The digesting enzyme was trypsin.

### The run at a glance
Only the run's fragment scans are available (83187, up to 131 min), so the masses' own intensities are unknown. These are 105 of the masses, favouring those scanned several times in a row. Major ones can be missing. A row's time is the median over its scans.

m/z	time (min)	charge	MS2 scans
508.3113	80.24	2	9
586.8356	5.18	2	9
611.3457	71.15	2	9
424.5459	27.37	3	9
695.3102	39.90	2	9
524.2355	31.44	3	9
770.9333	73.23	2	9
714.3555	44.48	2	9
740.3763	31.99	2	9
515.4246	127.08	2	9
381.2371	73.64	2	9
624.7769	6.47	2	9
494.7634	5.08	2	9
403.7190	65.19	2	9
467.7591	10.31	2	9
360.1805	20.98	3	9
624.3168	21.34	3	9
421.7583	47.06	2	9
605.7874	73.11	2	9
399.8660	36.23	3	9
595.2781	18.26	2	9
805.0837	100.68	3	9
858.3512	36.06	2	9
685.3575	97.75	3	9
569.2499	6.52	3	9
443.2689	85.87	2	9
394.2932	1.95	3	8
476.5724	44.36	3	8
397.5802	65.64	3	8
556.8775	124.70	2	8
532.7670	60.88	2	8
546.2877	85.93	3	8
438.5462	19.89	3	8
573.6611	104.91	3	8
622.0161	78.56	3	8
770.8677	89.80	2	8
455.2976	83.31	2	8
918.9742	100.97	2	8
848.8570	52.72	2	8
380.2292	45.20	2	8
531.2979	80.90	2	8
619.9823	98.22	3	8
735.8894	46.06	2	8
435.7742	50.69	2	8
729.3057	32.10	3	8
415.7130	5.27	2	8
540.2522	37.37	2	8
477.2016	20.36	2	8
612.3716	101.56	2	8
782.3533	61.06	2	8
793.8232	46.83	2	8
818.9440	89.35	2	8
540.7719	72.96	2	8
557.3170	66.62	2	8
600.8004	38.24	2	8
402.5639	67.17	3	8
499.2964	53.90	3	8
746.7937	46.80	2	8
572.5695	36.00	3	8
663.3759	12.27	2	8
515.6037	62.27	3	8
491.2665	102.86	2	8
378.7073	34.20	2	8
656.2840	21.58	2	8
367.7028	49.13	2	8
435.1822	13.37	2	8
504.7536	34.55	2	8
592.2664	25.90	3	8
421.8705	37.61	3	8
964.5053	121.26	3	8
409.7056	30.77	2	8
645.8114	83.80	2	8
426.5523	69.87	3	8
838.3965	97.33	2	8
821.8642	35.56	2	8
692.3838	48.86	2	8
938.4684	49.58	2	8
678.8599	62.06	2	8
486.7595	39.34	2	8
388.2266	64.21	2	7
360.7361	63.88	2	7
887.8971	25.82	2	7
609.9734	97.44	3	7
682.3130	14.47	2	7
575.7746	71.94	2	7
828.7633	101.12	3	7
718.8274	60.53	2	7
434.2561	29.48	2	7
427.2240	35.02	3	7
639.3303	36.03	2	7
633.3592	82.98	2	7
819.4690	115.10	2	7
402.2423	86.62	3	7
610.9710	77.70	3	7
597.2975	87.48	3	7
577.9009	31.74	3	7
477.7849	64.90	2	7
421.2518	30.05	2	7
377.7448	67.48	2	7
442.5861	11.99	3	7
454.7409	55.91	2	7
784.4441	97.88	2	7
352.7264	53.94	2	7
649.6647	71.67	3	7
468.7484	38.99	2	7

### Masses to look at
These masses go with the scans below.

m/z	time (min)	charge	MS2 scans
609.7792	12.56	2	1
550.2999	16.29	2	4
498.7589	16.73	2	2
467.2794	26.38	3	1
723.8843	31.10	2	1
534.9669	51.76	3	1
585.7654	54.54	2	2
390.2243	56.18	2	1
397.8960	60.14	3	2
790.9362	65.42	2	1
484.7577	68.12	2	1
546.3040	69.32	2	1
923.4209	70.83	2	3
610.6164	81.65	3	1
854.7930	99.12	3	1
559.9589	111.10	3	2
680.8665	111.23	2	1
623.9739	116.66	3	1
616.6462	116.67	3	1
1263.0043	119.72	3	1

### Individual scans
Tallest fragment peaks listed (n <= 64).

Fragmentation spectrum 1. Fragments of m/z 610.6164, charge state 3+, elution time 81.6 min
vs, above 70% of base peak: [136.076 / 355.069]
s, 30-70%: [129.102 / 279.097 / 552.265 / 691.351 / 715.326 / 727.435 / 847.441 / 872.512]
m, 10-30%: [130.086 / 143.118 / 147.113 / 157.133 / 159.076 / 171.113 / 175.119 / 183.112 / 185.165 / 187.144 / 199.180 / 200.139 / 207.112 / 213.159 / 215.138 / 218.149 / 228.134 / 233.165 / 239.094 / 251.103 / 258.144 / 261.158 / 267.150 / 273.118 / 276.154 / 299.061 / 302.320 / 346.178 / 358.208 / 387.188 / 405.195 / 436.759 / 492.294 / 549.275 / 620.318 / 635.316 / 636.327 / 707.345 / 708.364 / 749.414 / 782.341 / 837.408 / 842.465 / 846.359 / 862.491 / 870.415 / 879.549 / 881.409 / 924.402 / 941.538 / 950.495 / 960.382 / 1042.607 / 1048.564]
What each peak is: y1-H2O (129.102), y1-NH3 (130.086), immonium Y (136.076), y1 (147.113), b2 (159.076), VGA internal (228.134), y2-H2O (258.144), b3 (273.118), y2 (276.154), y3-H2O (387.188), y3 (405.195), y4 (552.265), y5 (715.326), y6 (846.359)
Possible peptides:
1. GTNIQVGAENMYFEEK	firm
Apparently also in the isolation window: HVSPAGAAVGLPLTETLAK/3 at m/z 611.35, with y2 (218.149), b6 (549.275), b8 (691.351), b10 (847.441), y10 (1042.607)

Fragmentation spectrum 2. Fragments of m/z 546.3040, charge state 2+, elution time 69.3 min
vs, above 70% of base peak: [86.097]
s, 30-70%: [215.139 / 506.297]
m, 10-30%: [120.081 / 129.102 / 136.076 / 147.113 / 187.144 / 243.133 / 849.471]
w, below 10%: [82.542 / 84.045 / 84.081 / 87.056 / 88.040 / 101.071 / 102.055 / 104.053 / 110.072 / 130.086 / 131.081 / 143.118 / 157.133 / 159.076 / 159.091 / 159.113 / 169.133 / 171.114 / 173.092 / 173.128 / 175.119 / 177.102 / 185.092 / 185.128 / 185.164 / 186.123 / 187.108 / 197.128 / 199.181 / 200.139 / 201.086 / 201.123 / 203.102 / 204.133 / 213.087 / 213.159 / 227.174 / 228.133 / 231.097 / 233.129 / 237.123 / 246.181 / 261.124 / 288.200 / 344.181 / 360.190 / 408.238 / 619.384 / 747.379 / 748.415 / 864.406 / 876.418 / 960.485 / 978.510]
What each peak is: immonium E-H2O (84.045), immonium K-NH3 (84.081), immonium L/I (86.097), immonium E (102.055), y1-H2O (129.102), y1-NH3 (130.086), immonium Y (136.076), y1 (147.113), ET-CO internal (203.102), ET-H2O internal (213.087), a2 (215.139), ET internal (231.097), PY-CO internal (233.129), b2 (243.133), y2 (246.181), PY internal (261.124), b3 (344.181), PYV internal (360.190), y4 (506.297), y5 (619.384), y7 (849.471), y8 (978.510)
Possible peptides:
1. IETEIPYVK	firm

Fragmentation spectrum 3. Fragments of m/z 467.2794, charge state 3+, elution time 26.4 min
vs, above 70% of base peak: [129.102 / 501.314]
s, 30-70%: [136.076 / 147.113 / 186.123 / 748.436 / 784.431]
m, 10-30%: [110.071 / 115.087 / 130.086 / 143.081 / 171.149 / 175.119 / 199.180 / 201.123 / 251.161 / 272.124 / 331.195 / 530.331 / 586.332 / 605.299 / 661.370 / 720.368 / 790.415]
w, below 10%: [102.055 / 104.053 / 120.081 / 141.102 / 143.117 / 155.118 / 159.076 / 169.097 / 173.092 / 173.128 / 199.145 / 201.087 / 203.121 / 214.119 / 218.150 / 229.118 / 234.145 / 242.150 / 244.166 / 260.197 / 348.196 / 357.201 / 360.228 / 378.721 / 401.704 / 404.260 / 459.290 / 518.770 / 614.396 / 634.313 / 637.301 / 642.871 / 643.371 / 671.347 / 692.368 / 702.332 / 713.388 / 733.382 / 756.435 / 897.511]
What each peak is: y1 (175.119), a2 (199.180), y4 2+ (251.161), b6-H2O 2+ (348.196), b6 2+ (357.201), y3 (404.260), y4 (501.314), y10 2+ (586.332), y5 (614.396), y11 2+ (642.871), y11 2+ iso1 (643.371), b6 (713.388), a7 (756.435), b7 (784.431), b8 (897.511)
Possible peptides:
1. LIDRNTAIPTKR picked at isotope +2	firm

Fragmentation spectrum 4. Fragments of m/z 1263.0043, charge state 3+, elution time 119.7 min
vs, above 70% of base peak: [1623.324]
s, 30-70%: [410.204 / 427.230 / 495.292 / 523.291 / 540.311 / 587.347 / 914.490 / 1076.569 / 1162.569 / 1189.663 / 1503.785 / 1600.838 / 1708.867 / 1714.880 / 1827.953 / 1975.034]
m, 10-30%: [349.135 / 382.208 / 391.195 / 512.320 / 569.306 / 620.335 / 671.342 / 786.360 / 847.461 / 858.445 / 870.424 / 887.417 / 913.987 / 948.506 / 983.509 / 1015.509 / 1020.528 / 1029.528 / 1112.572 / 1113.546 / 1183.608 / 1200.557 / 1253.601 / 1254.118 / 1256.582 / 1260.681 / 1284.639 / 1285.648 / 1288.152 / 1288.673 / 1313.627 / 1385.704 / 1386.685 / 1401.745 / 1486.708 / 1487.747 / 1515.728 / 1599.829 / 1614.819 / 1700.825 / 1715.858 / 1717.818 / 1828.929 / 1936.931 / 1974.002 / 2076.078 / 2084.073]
What each peak is: DKF internal (391.195), b5-NH3 (410.204), b5 (427.230), b6-NH3 (523.291), b6 (540.311), y6 (620.335), y8 (847.461), y9 (948.506), y10 (1076.569), y11 (1189.663), b23-H2O 2+ (1254.118), y12 (1260.681), y23 2+ (1288.152), y14 (1503.785), y15-NH3 (1599.829), y15-NH3 iso1 (1600.838), y29-NH3 2+ (1614.819), y29 2+ (1623.324), y19 (2084.073)
Possible peptides:
1. ANAIGLPMSELITDKFPLEQINEALQTNLAMTGLK picked at isotope +2	good

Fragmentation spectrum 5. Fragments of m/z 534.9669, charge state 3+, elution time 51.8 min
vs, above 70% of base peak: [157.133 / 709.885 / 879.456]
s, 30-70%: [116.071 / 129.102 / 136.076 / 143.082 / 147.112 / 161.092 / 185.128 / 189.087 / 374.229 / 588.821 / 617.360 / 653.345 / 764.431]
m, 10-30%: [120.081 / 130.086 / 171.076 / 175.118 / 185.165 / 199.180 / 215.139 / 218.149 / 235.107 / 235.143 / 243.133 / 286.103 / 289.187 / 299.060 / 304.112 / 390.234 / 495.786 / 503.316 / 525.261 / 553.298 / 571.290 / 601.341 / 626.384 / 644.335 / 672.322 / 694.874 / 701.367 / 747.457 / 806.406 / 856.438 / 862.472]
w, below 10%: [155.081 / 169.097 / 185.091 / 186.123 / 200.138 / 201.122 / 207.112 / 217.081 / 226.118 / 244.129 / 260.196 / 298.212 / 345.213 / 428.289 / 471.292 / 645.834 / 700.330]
What each peak is: y1-H2O (129.102), y1-NH3 (130.086), immonium Y (136.076), y1 (147.112), a2 (157.133), PA internal (169.097), b2 (185.128), LE-CO internal (215.139), LE internal (243.133), DK internal (244.129), y2 (260.196), b3 (298.212), y6 2+ (374.229), y4 (428.289), y8 2+ (495.786), y9 2+ (553.298), y10 2+ (588.821), y11-H2O 2+ (644.335), y11 2+ (653.345), y12-NH3 2+ (701.367), y12 2+ (709.885), y6 (747.457), b8 (856.438), y7 (862.472)
Possible peptides:
1. ALLEADKDYRPALK	firm
Apparently also in the isolation window: STDFNLTAAK/2 at m/z 534.27, with b2 (189.087), y2 (218.149), y3 (289.187), b3 (304.112), y4 (390.234), y5 (503.316), y6 (617.360), y7 (764.431), y8 (879.456)

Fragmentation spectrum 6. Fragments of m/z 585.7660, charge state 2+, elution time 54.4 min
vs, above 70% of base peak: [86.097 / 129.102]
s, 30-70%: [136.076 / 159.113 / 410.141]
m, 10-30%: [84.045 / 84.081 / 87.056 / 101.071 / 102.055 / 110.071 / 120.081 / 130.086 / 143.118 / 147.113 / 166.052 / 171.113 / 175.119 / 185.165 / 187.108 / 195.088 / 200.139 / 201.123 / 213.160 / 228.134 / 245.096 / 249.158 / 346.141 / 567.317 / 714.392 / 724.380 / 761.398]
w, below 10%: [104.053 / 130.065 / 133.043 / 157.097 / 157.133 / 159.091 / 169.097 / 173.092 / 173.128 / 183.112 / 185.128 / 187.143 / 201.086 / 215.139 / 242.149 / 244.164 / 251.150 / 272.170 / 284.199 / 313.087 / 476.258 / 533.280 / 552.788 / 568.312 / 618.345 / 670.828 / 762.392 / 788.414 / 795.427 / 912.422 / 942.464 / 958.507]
What each peak is: immonium L/I (86.097), y1-CH4SO (102.055), immonium M (104.053), immonium H (110.071), y1 (166.052), b2 (195.088), ALG internal (242.149), y2 (313.087), y3-CH4SO (346.141), y3 (410.141), b5 (476.258), b6 (533.280), b8 (761.398)
Possible peptides:
1. GHPALGLDPM(ox)M(ox)	firm

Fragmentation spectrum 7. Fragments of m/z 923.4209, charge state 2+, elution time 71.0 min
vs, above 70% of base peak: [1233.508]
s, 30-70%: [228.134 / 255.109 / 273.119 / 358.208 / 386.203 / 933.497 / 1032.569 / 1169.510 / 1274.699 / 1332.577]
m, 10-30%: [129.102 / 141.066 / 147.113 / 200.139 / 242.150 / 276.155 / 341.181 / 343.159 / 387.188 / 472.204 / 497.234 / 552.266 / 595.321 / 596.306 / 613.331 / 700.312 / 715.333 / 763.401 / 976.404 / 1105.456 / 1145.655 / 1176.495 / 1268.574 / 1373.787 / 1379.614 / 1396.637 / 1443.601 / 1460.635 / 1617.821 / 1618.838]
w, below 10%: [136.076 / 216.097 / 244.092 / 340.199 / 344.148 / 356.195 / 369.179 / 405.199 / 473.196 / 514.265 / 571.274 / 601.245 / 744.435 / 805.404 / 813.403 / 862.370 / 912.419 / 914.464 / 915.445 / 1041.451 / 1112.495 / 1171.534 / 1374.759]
Against scan 1, this peptide measures about 16.00 Da heavier. Recurring here: that scan's b3, y1, y2, y3, y4 and y5. Shifted by that mass: that scan's y6 to 862.370.
What each peak is: y1-H2O (129.102), immonium Y (136.076), b2-H2O (141.066), y1 (147.113), NI-CO internal (200.139), TN internal (216.097), NI internal (228.134), IQ internal (242.150), EN internal (244.092), b3-H2O (255.109), b3 (273.119), y2 (276.155), NIQ internal (356.195), a4 (358.208), b4-NH3 (369.179), b4 (386.203), y3-H2O (387.188), y3 (405.199), b5-NH3 (497.234), b5 (514.265), y4 (552.266), b6-H2O (595.321), b6-NH3 (596.306), b6 (613.331), y5 (715.333), y6 (862.370), y7 (976.404), y8-CH4SO (1041.451), y8 (1105.456), y9-CH4SO (1112.495), y10-CH4SO (1169.510), y9 (1176.495), y10 (1233.508), y11-CH4SO (1268.574), y11 (1332.577), y12-CH4SO (1396.637), y12-NH3 (1443.601), y12 (1460.635)
Possible peptides:
1. GTNIQVGAENM(ox)YFEEK	firm

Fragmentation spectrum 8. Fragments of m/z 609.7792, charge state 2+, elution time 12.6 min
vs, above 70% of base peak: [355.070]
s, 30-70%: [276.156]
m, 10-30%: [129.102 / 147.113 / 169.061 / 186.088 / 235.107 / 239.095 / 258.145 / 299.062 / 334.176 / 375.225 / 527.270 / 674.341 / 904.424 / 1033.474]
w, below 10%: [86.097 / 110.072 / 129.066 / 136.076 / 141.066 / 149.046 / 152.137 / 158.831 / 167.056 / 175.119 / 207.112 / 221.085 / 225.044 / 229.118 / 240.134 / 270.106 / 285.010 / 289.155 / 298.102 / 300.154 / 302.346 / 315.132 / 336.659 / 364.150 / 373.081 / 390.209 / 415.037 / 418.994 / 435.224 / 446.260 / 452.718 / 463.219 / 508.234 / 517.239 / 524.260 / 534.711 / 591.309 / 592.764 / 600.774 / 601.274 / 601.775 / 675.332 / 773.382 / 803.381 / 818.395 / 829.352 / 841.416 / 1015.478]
What each peak is: immonium H (110.072), b2-NH3 (169.061), y1 (175.119), b2 (186.088), b3-NH3 (298.102), b3 (315.132), y3 (390.209), y7 2+ (452.718), y8-H2O 2+ (508.234), y8 2+ (517.239), y4 (527.270), p-H2O 2+ (600.774), p-NH3 2+ (601.274), p-NH3 2+ iso1 (601.775), y5 (674.341), y6 (803.381), b7 (829.352), y7 (904.424), y8 (1033.474)
Possible peptides:
1. GQETEFHNTR	firm

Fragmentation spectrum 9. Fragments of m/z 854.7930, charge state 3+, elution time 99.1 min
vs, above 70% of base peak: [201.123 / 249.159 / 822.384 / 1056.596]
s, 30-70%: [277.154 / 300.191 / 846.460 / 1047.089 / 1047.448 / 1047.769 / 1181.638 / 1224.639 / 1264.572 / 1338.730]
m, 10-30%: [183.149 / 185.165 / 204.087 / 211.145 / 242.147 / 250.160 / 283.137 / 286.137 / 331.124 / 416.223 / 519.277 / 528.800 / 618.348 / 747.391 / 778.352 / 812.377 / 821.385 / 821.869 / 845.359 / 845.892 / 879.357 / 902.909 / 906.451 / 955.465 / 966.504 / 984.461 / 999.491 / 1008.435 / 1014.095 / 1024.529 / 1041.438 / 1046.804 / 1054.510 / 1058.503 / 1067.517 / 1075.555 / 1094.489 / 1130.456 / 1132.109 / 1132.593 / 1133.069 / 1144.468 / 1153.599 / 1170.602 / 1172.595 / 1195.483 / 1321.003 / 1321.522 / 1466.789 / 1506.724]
What each peak is: b2 (201.123), b3 (300.191), y5 (519.277), y10 2+ (528.800), y6 (618.348), y7 (747.391), y8 (846.460), y19 2+ (966.504), y10 (1056.596), y21 2+ (1075.555), y22 2+ (1132.109), b11 (1153.599), y23 2+ (1181.638), b12 (1224.639), y13 (1338.730), y15 (1466.789)
Possible peptides:
1. TVVISMSQHLGAPANPIVEVGDTVK	firm

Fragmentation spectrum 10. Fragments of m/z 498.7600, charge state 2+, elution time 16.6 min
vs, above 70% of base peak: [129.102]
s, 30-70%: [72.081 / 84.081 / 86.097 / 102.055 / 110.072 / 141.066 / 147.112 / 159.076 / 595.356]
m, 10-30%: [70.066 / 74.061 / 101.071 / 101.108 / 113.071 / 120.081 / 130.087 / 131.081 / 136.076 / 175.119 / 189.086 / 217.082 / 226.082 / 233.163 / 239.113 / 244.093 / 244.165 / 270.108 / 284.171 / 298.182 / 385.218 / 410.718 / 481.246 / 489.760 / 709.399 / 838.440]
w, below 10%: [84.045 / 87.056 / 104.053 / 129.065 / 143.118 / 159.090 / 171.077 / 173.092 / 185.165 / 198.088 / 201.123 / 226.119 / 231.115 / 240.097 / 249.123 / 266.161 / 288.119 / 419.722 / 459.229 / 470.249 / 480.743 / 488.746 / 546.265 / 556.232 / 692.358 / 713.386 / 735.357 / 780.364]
What each peak is: immonium P (70.066), immonium T (74.061), immonium E-H2O (84.045), immonium K-NH3 (84.081), immonium L/I (86.097), immonium N (87.056), immonium K (101.108), immonium E (102.055), immonium H (110.072), y1-H2O (129.102), y1-NH3 (130.087), a2 (131.081), b2-H2O (141.066), y1 (147.112), b2 (159.076), EN-H2O internal (226.082), TH internal (239.113), EN internal (244.093), y2-H2O (266.161), b3-H2O (270.108), y2 (284.171), b3 (288.119), y5 2+ (298.182), y3 (385.218), y7-H2O 2+ (410.718), y7 2+ (419.722), y8 2+ (470.249), y5 (595.356), y6 (709.399), y7 (838.440)
Possible peptides:
1. GTENPLTHK	firm

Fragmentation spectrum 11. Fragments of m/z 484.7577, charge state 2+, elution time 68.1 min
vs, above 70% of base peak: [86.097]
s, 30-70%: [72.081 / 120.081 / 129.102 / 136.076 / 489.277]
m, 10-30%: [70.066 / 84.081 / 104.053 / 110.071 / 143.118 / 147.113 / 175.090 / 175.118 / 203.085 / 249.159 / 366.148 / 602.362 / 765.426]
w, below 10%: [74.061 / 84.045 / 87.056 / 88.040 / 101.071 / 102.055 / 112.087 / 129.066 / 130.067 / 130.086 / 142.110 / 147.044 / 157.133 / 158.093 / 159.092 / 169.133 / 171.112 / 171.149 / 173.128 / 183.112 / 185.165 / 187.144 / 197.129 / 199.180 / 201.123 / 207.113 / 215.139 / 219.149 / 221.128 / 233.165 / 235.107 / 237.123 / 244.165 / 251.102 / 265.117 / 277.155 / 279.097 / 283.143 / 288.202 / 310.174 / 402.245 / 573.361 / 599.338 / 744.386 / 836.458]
What each peak is: immonium L/I (86.097), immonium M (104.053), immonium R-NH3 (112.087), immonium Y (136.076), GL-CO internal (143.118), y1-NH3 (158.093), GL internal (171.112), LS-CO internal (173.128), a2 (175.090), y1 (175.118), LS-H2O internal (183.112), LS internal (201.123), b2 (203.085), AY-CO internal (207.113), AY internal (235.107), YL-CO internal (249.159), YL internal (277.155), b3 (366.148), y4 (402.245), y5 (489.277), y6 (602.362), y7 (765.426), y8 (836.458)
Possible peptides:
1. MAYLSGLGR picked at isotope +1	firm

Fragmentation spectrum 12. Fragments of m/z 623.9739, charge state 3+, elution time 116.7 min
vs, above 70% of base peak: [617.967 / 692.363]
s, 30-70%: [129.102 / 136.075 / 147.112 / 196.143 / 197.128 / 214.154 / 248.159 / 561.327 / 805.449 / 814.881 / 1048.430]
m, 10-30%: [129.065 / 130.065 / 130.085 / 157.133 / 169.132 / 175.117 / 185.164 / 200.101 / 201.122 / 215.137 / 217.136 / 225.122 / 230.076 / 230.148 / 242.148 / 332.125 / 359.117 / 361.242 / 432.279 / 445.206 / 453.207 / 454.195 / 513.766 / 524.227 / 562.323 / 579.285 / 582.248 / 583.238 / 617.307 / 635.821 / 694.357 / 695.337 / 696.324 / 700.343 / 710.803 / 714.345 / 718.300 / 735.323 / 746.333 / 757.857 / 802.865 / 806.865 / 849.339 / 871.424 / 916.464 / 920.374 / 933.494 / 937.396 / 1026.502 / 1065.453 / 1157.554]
What each peak is: no ion series assigned
Possible peptides: no reliable match

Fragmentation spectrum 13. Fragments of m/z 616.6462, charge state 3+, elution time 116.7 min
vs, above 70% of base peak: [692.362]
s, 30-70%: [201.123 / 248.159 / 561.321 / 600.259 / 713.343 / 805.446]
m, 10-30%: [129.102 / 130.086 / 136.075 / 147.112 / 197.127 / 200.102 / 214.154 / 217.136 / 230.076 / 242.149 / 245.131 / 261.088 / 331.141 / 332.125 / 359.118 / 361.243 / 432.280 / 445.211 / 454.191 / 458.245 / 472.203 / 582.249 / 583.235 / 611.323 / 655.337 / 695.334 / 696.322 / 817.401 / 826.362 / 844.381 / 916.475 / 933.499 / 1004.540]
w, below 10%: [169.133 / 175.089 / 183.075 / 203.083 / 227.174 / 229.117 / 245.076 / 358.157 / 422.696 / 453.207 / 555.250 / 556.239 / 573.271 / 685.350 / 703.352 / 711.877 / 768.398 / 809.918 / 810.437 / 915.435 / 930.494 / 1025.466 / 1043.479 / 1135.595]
What each peak is: y1-H2O (129.102), y1-NH3 (130.086), y1 (147.112), MA-CO internal (175.089), AQ internal (200.102), MA internal (203.083), a2 (214.154), IM-CO internal (217.136), ND internal (230.076), b2 (242.149), DE internal (245.076), IM internal (245.131), y2 (248.159), ME internal (261.088), MAQ internal (331.141), MEA internal (332.125), DEI internal (358.157), NDE internal (359.118), y3 (361.243), y4 (432.280), EIMA internal (445.211), b4-H2O (453.207), b4-NH3 (454.191), y8-H2O 2+ (458.245), INDE internal (472.203), y5 (561.321), b5-H2O (582.249), b5-NH3 (583.235), b5 (600.259), a6 (685.350), y6 (692.362), b6-H2O (695.334), b6-NH3 (696.322), b6 (713.343), y7 (805.446), b7 (844.381), y8-NH3 (916.475), y8 (933.499), y9 (1004.540), b9-H2O (1025.466), b9 (1043.479)
Possible peptides:
1. QINDEIMAQIMEAITK	firm

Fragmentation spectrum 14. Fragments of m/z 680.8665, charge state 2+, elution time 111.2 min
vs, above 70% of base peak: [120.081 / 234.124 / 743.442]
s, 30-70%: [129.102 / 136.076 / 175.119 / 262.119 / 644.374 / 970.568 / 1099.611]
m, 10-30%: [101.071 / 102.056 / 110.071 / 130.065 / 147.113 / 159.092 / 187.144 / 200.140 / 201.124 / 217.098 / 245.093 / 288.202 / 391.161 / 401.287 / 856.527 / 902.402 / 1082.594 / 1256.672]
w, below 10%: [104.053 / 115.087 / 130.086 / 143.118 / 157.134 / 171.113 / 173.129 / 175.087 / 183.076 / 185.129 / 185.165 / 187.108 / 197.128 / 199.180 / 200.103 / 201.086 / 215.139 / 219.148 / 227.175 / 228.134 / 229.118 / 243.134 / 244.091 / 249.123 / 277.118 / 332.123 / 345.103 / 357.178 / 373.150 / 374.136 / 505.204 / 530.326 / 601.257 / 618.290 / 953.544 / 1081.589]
What each peak is: immonium E (102.056), immonium F (120.081), y1 (175.119), LL-CO internal (199.180), NL-CO internal (200.140), EL-CO internal (215.139), LL internal (227.175), NL internal (228.134), a2 (234.124), EL internal (243.134), EN internal (244.091), b2-NH3 (245.093), FE-CO internal (249.123), b2 (262.119), FE internal (277.118), y2 (288.202), ENL internal (357.178), b3-H2O (373.150), b3-NH3 (374.136), b3 (391.161), y3 (401.287), b4 (505.204), y4 (530.326), b5-NH3 (601.257), b5 (618.290), y5 (644.374), y6 (743.442), y7 (856.527), y8-NH3 (953.544), y8 (970.568), y9-NH3 (1082.594), y9 (1099.611)
Possible peptides:
1. NFENLVNELLR	firm

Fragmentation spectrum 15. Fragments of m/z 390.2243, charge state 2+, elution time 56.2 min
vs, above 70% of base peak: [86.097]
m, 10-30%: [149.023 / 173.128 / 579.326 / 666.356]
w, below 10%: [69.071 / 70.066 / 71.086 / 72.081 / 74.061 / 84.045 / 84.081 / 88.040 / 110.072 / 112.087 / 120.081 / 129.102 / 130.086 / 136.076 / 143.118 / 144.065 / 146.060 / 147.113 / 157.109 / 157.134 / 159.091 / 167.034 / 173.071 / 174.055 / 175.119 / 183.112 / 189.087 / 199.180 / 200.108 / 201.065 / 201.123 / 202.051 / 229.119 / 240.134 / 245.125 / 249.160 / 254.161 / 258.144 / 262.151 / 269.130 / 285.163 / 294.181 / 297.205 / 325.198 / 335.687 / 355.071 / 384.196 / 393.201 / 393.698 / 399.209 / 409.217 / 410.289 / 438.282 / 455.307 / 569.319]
What each peak is: immonium L/I (86.097), immonium R-NH3 (112.087), immonium F (120.081), y1-H2O (157.109), a2 (173.128), y1 (175.119), b2-H2O (183.112), b2 (201.123), b3-H2O (240.134), y2-NH3 (245.125), b3 (258.144), y2 (262.151), y3 (409.217), y5 (579.326), y6 (666.356)
Possible peptides:
1. ISGLFSR	tentative
2. LSGLFSR	tentative
The sequence fits with Ile and with Leu.

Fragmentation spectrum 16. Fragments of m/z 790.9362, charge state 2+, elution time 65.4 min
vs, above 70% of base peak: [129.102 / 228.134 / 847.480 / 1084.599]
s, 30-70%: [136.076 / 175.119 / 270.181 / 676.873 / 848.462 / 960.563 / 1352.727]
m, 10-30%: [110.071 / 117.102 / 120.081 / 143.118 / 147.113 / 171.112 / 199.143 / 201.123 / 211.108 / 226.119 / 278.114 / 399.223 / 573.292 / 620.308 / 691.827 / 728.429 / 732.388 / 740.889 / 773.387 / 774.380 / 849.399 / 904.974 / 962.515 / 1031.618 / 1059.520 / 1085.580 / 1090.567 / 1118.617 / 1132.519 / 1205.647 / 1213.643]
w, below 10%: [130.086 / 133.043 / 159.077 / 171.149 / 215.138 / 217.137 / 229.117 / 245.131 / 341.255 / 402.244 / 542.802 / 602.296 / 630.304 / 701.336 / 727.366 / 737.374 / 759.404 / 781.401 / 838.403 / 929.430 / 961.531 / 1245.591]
What each peak is: immonium F (120.081), immonium Y (136.076), IG-CO internal (143.118), SA internal (159.077), IG internal (171.112), y1 (175.119), b2-NH3 (211.108), b2 (228.134), y4 (402.244), b6-H2O (602.296), b6 (620.308), y13 2+ (676.873), y14-NH3 2+ (732.388), y14 2+ (740.889), b8-NH3 (773.387), y8 (847.480), y9 (960.563), y10 (1031.618), y11 (1118.617), y12 (1205.647), y13 (1352.727)
Possible peptides:
1. VQFSSAIGPYKGGLR picked at isotope +1	firm

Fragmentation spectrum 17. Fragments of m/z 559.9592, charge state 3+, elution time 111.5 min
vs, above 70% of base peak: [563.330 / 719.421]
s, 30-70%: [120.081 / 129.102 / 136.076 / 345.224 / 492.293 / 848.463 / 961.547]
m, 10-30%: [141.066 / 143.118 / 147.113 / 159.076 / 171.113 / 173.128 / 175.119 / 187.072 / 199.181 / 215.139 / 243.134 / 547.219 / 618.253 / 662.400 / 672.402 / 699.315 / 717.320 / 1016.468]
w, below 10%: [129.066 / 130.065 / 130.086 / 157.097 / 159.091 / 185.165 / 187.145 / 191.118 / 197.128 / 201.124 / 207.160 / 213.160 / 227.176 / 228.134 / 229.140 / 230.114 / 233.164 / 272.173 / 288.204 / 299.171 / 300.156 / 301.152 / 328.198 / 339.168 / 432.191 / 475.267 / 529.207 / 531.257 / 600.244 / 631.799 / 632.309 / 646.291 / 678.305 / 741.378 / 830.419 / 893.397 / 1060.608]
What each peak is: immonium F (120.081), GV-CO internal (129.102), AV-CO internal (143.118), GV internal (157.097), a2 (159.076), AV internal (171.113), y1 (175.119), VL-CO internal (185.165), b2 (187.072), VL internal (213.160), LE-CO internal (215.139), GVA internal (228.134), TQ internal (230.114), LE internal (243.134), y2 (288.204), QAV internal (299.171), LEG internal (300.156), TQA internal (301.152), y3-NH3 (328.198), y3 (345.224), MTQA internal (432.191), y4-NH3 (475.267), y4 (492.293), b5-H2O (529.207), b5 (547.219), y5 (563.330), b6-H2O (600.244), b6 (618.253), y6 (662.400), b7-H2O (699.315), b7 (717.320), y7 (719.421), y8 (848.463), y9 (961.547), b10 (1016.468), y10 (1060.608)
Possible peptides:
1. ADMTQAVLEGVAFGLR	firm

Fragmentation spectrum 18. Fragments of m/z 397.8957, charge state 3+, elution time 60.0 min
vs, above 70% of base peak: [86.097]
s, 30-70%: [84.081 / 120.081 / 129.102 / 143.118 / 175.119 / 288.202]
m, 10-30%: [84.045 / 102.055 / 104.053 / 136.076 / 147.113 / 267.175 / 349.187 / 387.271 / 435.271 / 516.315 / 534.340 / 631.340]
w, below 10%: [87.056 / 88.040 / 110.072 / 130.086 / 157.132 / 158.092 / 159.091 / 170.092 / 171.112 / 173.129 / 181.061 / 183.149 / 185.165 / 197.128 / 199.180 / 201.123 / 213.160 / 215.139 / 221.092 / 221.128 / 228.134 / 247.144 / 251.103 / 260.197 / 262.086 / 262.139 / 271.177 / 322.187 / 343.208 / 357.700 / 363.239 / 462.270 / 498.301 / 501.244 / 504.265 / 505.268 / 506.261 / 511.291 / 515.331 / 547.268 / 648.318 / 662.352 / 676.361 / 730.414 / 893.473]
What each peak is: immonium E-H2O (84.045), immonium K-NH3 (84.081), immonium L/I (86.097), immonium D (88.040), immonium E (102.055), immonium Y (136.076), a2 (143.118), y1-NH3 (158.092), b2 (171.112), y1 (175.119), VI-CO internal (185.165), VI internal (213.160), y2-NH3 (271.177), y2 (288.202), y3 (387.271), b4 (462.270), y4-H2O (498.301), KYVD internal (506.261), y8 2+ (511.291), y4 (516.315), y5 (631.340), b6 (676.361), y6 (730.414), y7 (893.473)
Possible peptides:
1. GIKYVDEVIR	firm

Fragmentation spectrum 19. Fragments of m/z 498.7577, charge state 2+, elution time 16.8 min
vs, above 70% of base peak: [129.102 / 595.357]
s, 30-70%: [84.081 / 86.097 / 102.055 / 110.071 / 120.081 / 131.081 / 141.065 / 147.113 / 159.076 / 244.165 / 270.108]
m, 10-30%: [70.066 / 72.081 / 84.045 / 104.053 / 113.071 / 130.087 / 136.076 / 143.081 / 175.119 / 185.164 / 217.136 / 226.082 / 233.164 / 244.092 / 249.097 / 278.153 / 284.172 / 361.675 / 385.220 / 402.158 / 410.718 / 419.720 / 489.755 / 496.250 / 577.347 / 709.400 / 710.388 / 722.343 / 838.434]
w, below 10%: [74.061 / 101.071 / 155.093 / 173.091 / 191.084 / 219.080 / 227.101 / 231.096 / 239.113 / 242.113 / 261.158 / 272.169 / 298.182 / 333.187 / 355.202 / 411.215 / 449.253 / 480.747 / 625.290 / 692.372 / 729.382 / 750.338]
The same precursor as scan 10 and at about the same time. The peaks in common include scan 10's y1, y2, y3, y5, y5 2+, y6, y7 and y7 2+.
What each peak is: immonium P (70.066), immonium T (74.061), immonium E-H2O (84.045), immonium K-NH3 (84.081), immonium L/I (86.097), immonium E (102.055), immonium H (110.071), y1-H2O (129.102), y1-NH3 (130.087), a2 (131.081), b2-H2O (141.065), y1 (147.113), b2 (159.076), EN-H2O internal (226.082), TE internal (231.096), TH internal (239.113), EN internal (244.092), b3-H2O (270.108), y2 (284.172), y5 2+ (298.182), y6 2+ (355.202), y3 (385.220), b4 (402.158), y7-H2O 2+ (410.718), y7-NH3 2+ (411.215), y7 2+ (419.720), PLTH internal (449.253), p-H2O 2+ (489.755), y5-H2O (577.347), y5 (595.357), y6-NH3 (692.372), y6 (709.400), y7 (838.434)
Possible peptides:
1. GTENPLTHK	firm

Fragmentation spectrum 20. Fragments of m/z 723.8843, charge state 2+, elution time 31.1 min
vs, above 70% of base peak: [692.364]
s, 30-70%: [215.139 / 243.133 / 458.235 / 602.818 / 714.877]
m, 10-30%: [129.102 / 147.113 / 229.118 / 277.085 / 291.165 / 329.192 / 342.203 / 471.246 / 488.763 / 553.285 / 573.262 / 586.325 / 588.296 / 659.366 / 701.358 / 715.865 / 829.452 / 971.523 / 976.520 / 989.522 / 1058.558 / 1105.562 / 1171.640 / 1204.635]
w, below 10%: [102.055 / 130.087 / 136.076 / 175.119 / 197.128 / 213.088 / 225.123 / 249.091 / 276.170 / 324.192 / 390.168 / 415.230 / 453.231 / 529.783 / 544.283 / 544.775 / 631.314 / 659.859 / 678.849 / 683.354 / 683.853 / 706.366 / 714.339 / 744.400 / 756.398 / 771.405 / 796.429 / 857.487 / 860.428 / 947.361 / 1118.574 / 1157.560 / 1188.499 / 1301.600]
What each peak is: a1 (102.055), y1 (175.119), a2 (215.139), b2-H2O (225.123), VE internal (229.118), b2 (243.133), FK internal (276.170), b3-H2O (324.192), y3 (329.192), b3 (342.203), y7 2+ (415.230), b4-H2O (453.231), y4 (458.235), b4 (471.246), y8 2+ (488.763), y9-H2O 2+ (544.283), y9-NH3 2+ (544.775), y9 2+ (553.285), y5 (573.262), b10 2+ (588.296), y10 2+ (602.818), y11 2+ (659.366), y6 (701.358), p-H2O 2+ (714.877), y7 (829.452), b8-H2O (971.523), y8 (976.520), b8 (989.522), y9 (1105.562), b9 (1118.574), y10 (1204.635)
Possible peptides:
1. EIVEFKKDEGPR	firm
Apparently also in the isolation window: M(ox)ELSNLRPAEGSK/2 at m/z 724.36, with y1 (147.113), b2 (277.085), y3 (291.165), b3 (390.168), y7 (744.400), y8 (857.487), b7 (860.428), y10 (1058.558), b10 (1157.560), y11 (1171.640)

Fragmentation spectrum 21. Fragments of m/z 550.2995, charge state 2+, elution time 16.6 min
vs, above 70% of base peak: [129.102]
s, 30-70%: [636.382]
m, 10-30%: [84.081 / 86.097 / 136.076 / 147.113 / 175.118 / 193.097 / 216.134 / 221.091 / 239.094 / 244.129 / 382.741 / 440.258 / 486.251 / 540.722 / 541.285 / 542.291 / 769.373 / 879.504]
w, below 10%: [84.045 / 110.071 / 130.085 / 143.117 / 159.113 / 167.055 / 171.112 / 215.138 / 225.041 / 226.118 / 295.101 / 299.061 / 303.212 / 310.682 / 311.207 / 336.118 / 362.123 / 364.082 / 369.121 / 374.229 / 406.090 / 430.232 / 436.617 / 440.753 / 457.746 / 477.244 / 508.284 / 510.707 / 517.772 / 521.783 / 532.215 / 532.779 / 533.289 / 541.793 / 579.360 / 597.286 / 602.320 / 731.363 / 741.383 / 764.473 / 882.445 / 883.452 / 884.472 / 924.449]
What each peak is: immonium K-NH3 (84.081), immonium L/I (86.097), y1-H2O (129.102), y1-NH3 (130.085), immonium Y (136.076), y1 (147.113), a2 (193.097), b2 (221.091), y2 (303.212), b3 (336.118), y6-NH3 2+ (374.229), y6 2+ (382.741), y7 2+ (440.258), b8 2+ (477.244), y8 2+ (521.783), y4 (579.360), y5 (636.382), y6 (764.473), y7 (879.504)
Possible peptides:
1. GYDKGYLRK	good

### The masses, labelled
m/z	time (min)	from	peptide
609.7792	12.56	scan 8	GQETEFHNTR
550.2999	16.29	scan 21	GYDKGYLRK
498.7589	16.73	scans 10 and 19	GTENPLTHK
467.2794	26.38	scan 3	LIDRNTAIPTKR picked at isotope +2
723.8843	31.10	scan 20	EIVEFKKDEGPR
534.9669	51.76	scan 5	ALLEADKDYRPALK
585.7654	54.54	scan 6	GHPALGLDPM(ox)M(ox)
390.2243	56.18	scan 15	ISGLFSR (only a guess)
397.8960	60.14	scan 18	GIKYVDEVIR
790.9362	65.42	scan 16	VQFSSAIGPYKGGLR picked at isotope +1
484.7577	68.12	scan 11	MAYLSGLGR picked at isotope +1
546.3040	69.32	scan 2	IETEIPYVK
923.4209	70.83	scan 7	GTNIQVGAENM(ox)YFEEK
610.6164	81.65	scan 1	GTNIQVGAENMYFEEK
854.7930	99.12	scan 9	TVVISMSQHLGAPANPIVEVGDTVK
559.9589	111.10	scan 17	ADMTQAVLEGVAFGLR
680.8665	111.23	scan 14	NFENLVNELLR
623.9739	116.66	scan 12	not assigned
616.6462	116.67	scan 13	QINDEIMAQIMEAITK
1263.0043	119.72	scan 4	ANAIGLPMSELITDKFPLEQINEALQTNLAMTGLK picked at isotope +2